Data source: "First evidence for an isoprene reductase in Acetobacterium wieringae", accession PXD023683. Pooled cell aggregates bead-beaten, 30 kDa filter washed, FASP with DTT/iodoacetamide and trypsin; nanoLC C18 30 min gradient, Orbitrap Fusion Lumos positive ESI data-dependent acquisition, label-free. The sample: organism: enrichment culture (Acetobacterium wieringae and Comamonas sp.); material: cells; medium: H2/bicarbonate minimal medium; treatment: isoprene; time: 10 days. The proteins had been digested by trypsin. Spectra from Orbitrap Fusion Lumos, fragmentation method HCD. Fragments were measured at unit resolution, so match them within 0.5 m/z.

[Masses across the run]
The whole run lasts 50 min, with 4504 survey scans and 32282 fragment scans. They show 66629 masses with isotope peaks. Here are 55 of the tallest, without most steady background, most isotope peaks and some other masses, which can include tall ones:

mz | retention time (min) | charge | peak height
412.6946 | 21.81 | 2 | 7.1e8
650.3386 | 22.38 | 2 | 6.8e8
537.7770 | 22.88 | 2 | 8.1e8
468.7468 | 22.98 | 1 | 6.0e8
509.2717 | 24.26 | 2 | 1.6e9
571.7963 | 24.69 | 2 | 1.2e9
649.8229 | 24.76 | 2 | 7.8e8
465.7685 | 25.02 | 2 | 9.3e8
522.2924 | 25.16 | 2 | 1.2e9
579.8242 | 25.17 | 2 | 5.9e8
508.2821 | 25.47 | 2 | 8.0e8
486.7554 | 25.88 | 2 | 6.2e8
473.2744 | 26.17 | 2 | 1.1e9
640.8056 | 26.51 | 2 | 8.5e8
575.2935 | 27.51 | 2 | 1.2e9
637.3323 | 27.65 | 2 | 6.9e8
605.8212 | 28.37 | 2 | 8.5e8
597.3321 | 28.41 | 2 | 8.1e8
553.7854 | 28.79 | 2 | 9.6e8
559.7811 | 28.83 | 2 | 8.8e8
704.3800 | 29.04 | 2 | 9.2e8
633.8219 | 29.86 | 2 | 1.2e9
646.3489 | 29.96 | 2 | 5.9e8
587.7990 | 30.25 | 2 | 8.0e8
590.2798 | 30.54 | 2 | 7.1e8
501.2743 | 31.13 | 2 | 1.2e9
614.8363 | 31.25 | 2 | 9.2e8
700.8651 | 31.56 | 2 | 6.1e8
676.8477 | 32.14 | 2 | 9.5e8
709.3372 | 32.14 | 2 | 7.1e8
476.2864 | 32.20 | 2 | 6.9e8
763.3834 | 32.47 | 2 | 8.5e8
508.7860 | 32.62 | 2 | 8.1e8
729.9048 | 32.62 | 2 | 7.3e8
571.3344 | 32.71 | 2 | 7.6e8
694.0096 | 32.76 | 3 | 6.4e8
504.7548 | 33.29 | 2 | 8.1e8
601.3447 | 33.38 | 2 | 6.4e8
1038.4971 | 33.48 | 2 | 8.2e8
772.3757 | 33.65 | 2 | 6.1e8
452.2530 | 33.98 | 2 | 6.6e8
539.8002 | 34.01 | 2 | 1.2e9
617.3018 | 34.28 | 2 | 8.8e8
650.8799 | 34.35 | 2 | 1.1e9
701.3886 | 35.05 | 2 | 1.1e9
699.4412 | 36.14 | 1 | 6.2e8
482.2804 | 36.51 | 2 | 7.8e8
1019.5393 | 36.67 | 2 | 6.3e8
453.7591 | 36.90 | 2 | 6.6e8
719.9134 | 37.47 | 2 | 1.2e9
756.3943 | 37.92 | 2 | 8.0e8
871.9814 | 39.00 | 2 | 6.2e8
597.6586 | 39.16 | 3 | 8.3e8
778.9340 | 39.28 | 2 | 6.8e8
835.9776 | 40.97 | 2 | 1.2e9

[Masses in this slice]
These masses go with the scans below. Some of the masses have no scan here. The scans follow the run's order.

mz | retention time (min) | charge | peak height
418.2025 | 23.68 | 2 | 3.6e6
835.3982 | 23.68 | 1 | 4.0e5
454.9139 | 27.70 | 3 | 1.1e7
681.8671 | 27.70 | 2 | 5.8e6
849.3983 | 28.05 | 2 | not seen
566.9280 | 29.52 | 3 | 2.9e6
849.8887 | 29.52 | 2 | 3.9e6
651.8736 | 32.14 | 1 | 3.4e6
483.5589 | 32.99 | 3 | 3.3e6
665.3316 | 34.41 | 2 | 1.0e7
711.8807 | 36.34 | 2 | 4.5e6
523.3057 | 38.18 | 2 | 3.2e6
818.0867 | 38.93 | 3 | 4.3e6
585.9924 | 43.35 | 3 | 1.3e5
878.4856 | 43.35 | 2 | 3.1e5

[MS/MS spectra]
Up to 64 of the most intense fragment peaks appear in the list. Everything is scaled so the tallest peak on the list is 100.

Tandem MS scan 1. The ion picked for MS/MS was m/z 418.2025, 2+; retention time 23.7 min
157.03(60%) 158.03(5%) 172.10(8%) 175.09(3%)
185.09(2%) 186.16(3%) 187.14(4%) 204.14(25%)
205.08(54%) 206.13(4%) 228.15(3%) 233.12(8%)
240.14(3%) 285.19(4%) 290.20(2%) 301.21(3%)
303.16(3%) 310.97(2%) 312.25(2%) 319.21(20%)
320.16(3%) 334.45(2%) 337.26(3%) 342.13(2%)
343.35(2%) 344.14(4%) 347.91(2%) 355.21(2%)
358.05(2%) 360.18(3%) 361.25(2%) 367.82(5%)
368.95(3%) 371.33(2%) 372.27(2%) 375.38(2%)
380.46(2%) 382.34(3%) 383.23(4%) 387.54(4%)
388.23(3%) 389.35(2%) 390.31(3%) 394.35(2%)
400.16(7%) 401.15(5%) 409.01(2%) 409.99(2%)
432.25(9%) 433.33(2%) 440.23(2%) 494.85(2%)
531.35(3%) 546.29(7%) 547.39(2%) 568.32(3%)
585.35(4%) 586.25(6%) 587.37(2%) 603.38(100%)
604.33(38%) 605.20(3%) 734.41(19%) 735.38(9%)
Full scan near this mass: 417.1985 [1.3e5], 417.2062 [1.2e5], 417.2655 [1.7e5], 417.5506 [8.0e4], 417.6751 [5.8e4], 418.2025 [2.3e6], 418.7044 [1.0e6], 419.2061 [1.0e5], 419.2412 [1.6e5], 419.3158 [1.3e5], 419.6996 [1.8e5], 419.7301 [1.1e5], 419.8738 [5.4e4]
Top candidate: TMGNLDGK
Assignment confidence: strong
Identified fragments: 603.38 is y6; 205.08 is a2; 604.33 is y6 M+1; 204.14 is y2; 319.21 is y3; 734.41 is y7; 735.38 is y7 M+1; 432.25 is y4; 233.12 is b2; 546.29 is y5; 187.14 is y2-NH3; 585.35 is y6-H2O; 186.16 is y2-H2O; 301.21 is y3-H2O; 547.39 is y5 M+1; 290.20 is b3; 433.33 is y4 M+1

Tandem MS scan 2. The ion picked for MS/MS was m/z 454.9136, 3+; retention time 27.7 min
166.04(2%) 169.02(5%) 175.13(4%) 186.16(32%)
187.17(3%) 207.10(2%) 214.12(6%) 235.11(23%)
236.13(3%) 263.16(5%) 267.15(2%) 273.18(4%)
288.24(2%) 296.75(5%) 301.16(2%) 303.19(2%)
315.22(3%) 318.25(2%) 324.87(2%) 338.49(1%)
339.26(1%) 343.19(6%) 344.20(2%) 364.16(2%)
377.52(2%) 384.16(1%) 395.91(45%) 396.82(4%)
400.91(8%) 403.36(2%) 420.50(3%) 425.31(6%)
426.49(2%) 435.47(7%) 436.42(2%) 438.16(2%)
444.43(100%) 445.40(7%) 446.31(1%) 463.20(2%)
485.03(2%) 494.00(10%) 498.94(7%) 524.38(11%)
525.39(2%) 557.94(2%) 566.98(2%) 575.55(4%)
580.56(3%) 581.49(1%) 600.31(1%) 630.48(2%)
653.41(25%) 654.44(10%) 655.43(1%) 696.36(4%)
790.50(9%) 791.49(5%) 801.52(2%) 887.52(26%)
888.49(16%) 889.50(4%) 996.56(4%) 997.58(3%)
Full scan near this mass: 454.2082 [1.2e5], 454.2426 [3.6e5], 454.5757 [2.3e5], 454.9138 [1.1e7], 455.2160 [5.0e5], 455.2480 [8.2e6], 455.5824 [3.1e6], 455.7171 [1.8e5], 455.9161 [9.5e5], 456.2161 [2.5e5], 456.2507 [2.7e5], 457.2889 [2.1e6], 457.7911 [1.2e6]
Top candidate: NVYVPHEVHIR
Assignment confidence: very strong
Identified fragments: 444.43 is y7++; 395.91 is y6++; 186.16 is a2; 887.52 is y7; 653.41 is y5; 888.49 is y7 M+1; 524.38 is y4; 494.00 is y8++; 654.44 is y5 M+1; 790.50 is y6; 425.31 is y3; 214.12 is b2; 791.49 is y6 M+1; 175.13 is y1; 575.55 is y9++; 525.39 is y4 M+1; 426.49 is y3 M+1; 288.24 is y2

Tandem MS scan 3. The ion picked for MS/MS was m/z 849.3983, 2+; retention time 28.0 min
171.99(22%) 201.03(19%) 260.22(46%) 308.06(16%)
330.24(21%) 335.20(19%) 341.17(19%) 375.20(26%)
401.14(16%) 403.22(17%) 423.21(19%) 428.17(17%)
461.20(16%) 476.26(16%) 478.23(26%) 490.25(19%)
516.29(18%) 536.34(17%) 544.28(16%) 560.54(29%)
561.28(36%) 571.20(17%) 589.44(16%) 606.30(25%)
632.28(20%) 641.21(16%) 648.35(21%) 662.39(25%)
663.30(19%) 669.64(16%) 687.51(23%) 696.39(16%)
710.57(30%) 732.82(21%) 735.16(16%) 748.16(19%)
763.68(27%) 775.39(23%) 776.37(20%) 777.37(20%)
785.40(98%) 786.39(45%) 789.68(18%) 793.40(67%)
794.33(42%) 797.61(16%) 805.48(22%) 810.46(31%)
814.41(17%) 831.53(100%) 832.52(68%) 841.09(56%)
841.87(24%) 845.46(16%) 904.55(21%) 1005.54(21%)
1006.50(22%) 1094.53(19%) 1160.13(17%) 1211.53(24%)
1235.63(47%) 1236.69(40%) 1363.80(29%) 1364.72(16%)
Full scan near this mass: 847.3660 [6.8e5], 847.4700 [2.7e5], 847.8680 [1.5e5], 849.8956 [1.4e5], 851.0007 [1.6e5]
Top candidate: NGYKDDTELTADDLK
Assignment confidence: very strong
Identified fragments: 1235.63 is y11; 260.22 is y2; 1236.69 is y11 M+1; 561.28 is y5; 1363.80 is y12; 375.20 is y3; 662.39 is y6; 775.39 is y7; 171.99 is b2; 1005.54 is y9; 904.55 is y8; 777.37 is b7-NH3; 490.25 is y4; 335.20 is b3; 544.28 is y5-NH3; 1364.72 is y12 M+1

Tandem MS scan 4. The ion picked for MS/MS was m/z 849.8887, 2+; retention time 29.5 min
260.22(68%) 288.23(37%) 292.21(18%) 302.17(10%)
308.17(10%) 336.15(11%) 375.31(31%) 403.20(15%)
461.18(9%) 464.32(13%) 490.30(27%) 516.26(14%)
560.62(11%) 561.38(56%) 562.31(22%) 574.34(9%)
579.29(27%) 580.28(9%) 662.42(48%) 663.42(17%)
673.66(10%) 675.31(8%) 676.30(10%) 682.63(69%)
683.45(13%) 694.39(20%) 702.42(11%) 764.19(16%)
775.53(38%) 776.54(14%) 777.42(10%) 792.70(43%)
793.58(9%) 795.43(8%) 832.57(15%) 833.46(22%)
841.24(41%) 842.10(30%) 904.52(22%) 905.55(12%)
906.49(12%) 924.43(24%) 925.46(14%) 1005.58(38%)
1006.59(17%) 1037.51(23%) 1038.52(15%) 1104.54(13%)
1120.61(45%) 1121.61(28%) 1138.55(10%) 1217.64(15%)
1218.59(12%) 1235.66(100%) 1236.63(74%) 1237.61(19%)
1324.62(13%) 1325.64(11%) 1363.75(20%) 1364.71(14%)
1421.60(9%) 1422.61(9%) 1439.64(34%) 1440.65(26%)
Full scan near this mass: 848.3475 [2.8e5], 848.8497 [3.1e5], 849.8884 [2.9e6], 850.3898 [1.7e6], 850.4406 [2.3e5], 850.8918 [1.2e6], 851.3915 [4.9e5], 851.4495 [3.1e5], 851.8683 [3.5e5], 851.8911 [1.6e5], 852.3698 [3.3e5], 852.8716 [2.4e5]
Relative to scan 3, the neutral mass is about 0.98 Da heavier. The peaks in common include scan 3's y4, y5, y6, y7, y8, y9, y11 and y12.
Top candidate: N(deam)GYKDDTELTADDLK
Assignment confidence: strong
Identified fragments: 1235.66 is y11; 1236.63 is y11 M+1; 682.63 is y12++; 260.22 is y2; 561.38 is y5; 662.42 is y6; 1120.61 is y10; 792.70 is y14++; 841.24 is precursor-H2O++; 775.53 is y7; 1005.58 is y9; 1439.64 is b13; 375.31 is y3; 1121.61 is y10 M+1; 490.30 is y4; 579.29 is b5; 1440.65 is b13 M+1; 924.43 is b8; 1037.51 is b9; 904.52 is y8; 1363.75 is y12; 694.39 is b6; 1006.59 is y9 M+1; 663.42 is y6 M+1; 764.19 is y13++; 1217.64 is y11-H2O; 1038.52 is b9 M+1; 1364.71 is y12 M+1; 776.54 is y7 M+1; 925.46 is b8 M+1; 464.32 is b4; 1324.62 is b12; 905.55 is y8 M+1; 1325.64 is b12 M+1; 336.15 is b3; 308.17 is a3; 1138.55 is b10; 676.30 is b6-H2O; 580.28 is b5 M+1; 1422.61 is b13-NH3; 1421.60 is b13-H2O; 795.43 is b7

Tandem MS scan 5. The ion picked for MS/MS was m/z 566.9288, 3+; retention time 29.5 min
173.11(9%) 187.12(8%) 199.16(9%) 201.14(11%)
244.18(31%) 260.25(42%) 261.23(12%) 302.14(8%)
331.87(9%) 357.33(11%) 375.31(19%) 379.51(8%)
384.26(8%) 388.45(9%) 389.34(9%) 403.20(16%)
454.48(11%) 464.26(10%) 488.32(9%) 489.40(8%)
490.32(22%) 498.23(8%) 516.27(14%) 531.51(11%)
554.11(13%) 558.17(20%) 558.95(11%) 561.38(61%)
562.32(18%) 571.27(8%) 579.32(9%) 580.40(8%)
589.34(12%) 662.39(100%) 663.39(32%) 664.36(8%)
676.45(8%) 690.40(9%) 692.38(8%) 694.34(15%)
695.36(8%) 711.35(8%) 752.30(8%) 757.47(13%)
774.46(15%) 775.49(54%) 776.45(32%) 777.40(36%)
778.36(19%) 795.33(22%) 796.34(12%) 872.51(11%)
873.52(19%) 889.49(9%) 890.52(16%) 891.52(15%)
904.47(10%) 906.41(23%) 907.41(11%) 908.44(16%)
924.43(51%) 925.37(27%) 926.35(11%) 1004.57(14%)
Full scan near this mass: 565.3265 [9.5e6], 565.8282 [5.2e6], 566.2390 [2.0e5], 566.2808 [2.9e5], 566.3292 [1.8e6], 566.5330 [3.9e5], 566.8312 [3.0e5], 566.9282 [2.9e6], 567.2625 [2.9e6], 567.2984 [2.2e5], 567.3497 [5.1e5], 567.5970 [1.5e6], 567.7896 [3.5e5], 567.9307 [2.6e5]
Same neutral mass as scan 4, at another charge and at about the same time. The peaks in common include that scan's b8, y2, y3, y4, y5, y6, y7 and y8.
Top candidate: N(deam)GYKDDTELTADDLK
Assignment confidence: strong
Identified fragments: 662.39 is y6; 561.38 is y5; 775.49 is y7; 924.43 is b8; 260.25 is y2; 663.39 is y6 M+1; 776.45 is y7 M+1; 925.37 is b8 M+1; 906.41 is b8-H2O; 795.33 is b7; 490.32 is y4; 375.31 is y3; 694.34 is b6; 796.34 is b7 M+1; 907.41 is b8-H2O M+1; 464.26 is b4; 904.47 is y8; 579.32 is b5; 331.87 is y6++; 389.34 is b7-H2O++; 388.45 is y7++; 173.11 is b2; 695.36 is b6 M+1; 711.35 is b13-H2O++; 676.45 is b6-H2O

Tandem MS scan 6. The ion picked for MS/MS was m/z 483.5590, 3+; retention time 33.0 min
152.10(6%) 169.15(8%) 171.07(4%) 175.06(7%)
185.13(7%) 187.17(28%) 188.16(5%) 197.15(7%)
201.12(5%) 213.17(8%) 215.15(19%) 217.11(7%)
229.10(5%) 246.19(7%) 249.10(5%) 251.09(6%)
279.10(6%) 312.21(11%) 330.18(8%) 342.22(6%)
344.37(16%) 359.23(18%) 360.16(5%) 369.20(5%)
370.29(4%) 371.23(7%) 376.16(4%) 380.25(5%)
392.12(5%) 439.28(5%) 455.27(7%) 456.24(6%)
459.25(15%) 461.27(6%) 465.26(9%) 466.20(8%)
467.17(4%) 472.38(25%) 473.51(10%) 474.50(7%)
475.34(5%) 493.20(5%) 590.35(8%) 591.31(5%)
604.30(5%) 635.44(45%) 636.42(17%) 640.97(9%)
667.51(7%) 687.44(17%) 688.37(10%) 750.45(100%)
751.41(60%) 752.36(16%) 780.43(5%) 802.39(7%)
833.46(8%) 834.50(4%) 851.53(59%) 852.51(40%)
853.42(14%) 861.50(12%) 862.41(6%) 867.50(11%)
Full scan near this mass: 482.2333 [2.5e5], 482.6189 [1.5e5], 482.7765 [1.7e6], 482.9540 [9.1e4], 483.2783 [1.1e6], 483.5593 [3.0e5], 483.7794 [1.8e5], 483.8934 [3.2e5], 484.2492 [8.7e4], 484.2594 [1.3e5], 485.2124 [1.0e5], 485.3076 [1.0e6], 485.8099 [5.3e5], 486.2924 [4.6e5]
Top candidate: TGPDYIDPMFHR
Assignment confidence: strong
Identified fragments: 687.44 is y5; 344.37 is y5++; 459.25 is y3; 312.21 is y2; 688.37 is y5 M+1; 590.35 is y4; 175.06 is y1; 802.39 is y6; 371.23 is b4

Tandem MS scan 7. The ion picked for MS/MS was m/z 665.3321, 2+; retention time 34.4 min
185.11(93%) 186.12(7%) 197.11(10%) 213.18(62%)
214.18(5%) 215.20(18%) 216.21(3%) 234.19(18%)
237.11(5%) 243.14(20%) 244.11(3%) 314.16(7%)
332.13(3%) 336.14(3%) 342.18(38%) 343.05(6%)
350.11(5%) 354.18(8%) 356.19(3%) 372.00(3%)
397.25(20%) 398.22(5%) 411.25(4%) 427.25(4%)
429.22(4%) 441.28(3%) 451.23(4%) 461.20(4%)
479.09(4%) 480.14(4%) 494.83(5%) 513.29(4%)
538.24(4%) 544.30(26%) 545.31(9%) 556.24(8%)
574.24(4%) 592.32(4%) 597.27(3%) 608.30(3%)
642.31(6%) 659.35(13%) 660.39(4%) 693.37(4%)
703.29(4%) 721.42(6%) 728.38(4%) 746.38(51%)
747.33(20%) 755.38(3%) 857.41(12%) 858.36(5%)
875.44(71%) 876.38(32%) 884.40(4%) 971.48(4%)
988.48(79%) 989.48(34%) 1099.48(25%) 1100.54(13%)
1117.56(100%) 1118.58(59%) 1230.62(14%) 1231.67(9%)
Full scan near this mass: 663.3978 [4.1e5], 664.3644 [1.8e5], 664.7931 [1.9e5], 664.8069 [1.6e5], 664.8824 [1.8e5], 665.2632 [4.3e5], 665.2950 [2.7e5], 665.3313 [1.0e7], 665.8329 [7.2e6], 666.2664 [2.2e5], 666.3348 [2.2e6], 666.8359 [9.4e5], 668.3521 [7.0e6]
Top candidate: VLEIESDFYSK
Assignment confidence: very strong
Identified fragments: 1117.56 is y9; 185.11 is a2; 988.48 is y8; 875.44 is y7; 213.18 is b2; 1118.58 is y9 M+1; 746.38 is y6; 342.18 is b3; 989.48 is y8 M+1; 876.38 is y7 M+1; 544.30 is y4; 1099.48 is y9-H2O; 397.25 is y3; 747.33 is y6 M+1; 234.19 is y2; 1230.62 is y10; 659.35 is y5; 857.41 is y7-H2O; 1231.67 is y10 M+1; 545.31 is y4 M+1; 314.16 is a3; 642.31 is y5-NH3; 398.22 is y3 M+1; 494.83 is y8++; 660.39 is y5 M+1; 427.25 is a4; 971.48 is y8-NH3; 728.38 is y6-H2O

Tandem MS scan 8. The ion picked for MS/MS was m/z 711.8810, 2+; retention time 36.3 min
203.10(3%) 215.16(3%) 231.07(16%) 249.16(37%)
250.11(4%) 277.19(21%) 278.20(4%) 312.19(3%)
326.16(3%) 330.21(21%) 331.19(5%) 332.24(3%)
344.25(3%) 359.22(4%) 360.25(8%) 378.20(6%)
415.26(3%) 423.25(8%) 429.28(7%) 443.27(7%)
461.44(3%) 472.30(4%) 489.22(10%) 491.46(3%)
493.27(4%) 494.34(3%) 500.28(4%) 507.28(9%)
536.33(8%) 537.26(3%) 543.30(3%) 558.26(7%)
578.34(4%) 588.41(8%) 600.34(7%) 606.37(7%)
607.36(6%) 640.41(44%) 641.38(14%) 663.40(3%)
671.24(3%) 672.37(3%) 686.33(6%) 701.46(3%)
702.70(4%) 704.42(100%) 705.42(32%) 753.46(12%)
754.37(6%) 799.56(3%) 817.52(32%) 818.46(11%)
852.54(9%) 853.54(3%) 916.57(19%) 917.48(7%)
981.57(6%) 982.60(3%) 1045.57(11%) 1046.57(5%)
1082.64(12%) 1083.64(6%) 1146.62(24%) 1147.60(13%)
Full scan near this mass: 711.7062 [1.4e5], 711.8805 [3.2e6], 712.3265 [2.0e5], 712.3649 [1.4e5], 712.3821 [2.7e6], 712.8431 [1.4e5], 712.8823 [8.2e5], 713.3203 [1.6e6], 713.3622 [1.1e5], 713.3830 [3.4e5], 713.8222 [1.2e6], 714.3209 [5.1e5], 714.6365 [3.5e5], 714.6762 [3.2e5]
Top candidate: YLTEVIPALM(ox)EK
Assignment confidence: very strong
Identified fragments: 704.42 is y6; 249.16 is a2; 705.42 is y6 M+1; 817.52 is y7; 1146.62 is y10; 277.19 is b2; 916.57 is y8; 1045.57 is y9; 818.46 is y7 M+1; 489.22 is b4-H2O; 507.28 is b4; 536.33 is y4; 360.25 is b3-H2O; 423.25 is y3; 588.41 is b5-H2O; 917.48 is y8 M+1; 606.37 is b5; 378.20 is b3; 686.33 is y6-H2O; 607.36 is y5; 1046.57 is y9 M+1; 578.34 is a5; 701.46 is b6-H2O; 537.26 is y4 M+1

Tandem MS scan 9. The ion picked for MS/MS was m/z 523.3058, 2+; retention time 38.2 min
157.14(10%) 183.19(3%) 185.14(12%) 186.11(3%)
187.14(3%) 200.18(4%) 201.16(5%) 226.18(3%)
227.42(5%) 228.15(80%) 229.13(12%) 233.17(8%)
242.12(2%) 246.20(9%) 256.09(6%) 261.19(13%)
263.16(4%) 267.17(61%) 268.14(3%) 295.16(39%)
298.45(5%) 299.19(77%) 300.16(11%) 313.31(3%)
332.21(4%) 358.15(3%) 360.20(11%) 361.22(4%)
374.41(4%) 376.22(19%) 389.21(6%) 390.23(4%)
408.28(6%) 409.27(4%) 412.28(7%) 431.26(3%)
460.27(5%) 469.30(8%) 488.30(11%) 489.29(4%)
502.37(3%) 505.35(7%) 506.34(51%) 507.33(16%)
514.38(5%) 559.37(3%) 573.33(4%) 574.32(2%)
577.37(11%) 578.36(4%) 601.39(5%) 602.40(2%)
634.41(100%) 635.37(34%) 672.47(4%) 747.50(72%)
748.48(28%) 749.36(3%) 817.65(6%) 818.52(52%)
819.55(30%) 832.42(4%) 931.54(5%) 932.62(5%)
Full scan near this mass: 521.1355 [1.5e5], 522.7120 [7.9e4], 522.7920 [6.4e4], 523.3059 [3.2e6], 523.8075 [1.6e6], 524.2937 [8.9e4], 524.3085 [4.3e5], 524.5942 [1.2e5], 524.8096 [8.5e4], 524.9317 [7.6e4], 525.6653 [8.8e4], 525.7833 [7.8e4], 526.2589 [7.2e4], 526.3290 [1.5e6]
Top candidate: (carb)-ALALGAPYVK
Assignment confidence: strong
Identified fragments: 634.41 is y6; 228.15 is b2; 299.19 is b3; 747.50 is y7; 818.52 is y8; 506.34 is y4; 635.37 is y6 M+1; 819.55 is y8 M+1; 748.48 is y7 M+1; 507.33 is y4 M+1; 488.30 is y4-H2O; 577.37 is y5; 246.20 is y2; 469.30 is b5; 412.28 is b4; 514.38 is precursor-H2O++; 931.54 is y9; 200.18 is a2; 578.36 is y5 M+1; 409.27 is y3; 559.37 is y5-H2O

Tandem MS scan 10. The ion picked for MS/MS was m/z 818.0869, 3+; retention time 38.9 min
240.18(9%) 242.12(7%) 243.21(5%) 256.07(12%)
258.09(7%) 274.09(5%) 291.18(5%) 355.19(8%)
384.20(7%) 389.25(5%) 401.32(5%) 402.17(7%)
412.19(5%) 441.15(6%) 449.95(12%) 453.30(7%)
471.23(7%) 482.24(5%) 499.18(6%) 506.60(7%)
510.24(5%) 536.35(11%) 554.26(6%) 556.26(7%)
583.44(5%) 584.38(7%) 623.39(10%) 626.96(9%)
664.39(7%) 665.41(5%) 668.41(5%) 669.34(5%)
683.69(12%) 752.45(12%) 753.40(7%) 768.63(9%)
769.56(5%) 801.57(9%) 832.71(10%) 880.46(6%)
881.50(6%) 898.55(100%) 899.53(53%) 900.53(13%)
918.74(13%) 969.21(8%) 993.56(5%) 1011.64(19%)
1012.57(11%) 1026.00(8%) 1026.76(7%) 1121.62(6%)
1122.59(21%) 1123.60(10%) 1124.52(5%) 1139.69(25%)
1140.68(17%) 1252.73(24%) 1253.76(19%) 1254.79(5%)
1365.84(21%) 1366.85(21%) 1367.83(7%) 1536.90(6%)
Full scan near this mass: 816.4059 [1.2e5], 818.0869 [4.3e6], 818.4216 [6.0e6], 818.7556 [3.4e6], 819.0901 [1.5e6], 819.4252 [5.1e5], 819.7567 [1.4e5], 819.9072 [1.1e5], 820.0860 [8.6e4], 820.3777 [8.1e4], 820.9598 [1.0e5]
Top candidate: GSEQNTGDGAGILIQIPHQFLEK
Assignment confidence: very strong
Identified fragments: 898.55 is y7; 899.53 is y7 M+1; 1139.69 is y9; 1252.73 is y10; 1366.85 is y11 M+1; 1122.59 is y9-NH3; 1365.84 is y11; 1011.64 is y8; 1253.76 is y10 M+1; 1140.68 is y9 M+1; 918.74 is y17++; 449.95 is y7++; 256.07 is b3-H2O; 683.69 is y11++; 1012.57 is y8 M+1; 536.35 is y4; 832.71 is y15++; 1123.60 is y9-NH3 M+1; 801.57 is y6; 626.96 is y10++; 768.63 is y13++; 969.21 is y18++; 384.20 is b4-H2O; 402.17 is b4; 664.39 is y5; 1121.62 is y9-H2O; 1536.90 is b16-H2O; 880.46 is y7-H2O; 499.18 is b5-NH3; 389.25 is y3; 401.32 is y6++; 993.56 is y8-H2O; 274.09 is b3

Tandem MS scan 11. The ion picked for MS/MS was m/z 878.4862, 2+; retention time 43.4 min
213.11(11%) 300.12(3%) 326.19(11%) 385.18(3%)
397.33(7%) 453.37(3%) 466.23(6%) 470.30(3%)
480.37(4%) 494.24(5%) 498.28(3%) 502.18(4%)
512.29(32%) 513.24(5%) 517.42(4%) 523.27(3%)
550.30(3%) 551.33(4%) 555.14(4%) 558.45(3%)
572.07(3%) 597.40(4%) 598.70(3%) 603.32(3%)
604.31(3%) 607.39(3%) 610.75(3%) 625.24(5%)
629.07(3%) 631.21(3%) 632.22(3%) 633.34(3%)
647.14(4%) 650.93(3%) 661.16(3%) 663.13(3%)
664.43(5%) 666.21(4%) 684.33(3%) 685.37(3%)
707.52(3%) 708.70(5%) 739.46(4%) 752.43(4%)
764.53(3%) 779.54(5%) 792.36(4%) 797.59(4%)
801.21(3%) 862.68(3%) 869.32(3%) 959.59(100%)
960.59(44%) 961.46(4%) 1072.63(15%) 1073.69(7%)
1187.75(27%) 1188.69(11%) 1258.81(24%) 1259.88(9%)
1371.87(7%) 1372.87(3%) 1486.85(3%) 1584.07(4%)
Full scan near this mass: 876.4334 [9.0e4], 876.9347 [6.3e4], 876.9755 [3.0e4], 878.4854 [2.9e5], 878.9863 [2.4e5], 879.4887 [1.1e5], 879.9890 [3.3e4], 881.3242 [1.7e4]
Top candidate: ATPDLADIPVVFVTAAR
Assignment confidence: very strong
Identified fragments: 959.59 is y9; 960.59 is y9 M+1; 1187.75 is y11; 1258.81 is y12; 1072.63 is y10; 1188.69 is y11 M+1; 1259.88 is y12 M+1; 1073.69 is y10 M+1; 1371.87 is y13; 779.54 is b8-H2O; 664.43 is y6; 1584.07 is y15; 551.33 is b6-H2O; 517.42 is y5; 797.59 is b8; 684.33 is b7; 385.18 is b4; 1486.85 is y14; 862.68 is y8; 1372.87 is y13 M+1; 498.28 is b5; 470.30 is a5

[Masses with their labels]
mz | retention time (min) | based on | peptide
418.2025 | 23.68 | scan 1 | TMGNLDGK
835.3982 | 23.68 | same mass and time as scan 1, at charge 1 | TMGNLDGK
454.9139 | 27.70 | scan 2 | NVYVPHEVHIR
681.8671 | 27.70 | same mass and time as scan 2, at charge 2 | NVYVPHEVHIR
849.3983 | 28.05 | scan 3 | NGYKDDTELTADDLK
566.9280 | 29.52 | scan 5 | N(deam)GYKDDTELTADDLK
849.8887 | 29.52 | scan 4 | N(deam)GYKDDTELTADDLK
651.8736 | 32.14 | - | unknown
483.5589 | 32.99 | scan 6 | TGPDYIDPMFHR
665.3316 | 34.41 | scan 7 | VLEIESDFYSK
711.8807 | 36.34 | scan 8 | YLTEVIPALM(ox)EK
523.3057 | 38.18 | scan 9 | (carb)-ALALGAPYVK
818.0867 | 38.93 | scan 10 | GSEQNTGDGAGILIQIPHQFLEK
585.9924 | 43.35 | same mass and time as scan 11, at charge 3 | ATPDLADIPVVFVTAAR
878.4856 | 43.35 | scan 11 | ATPDLADIPVVFVTAAR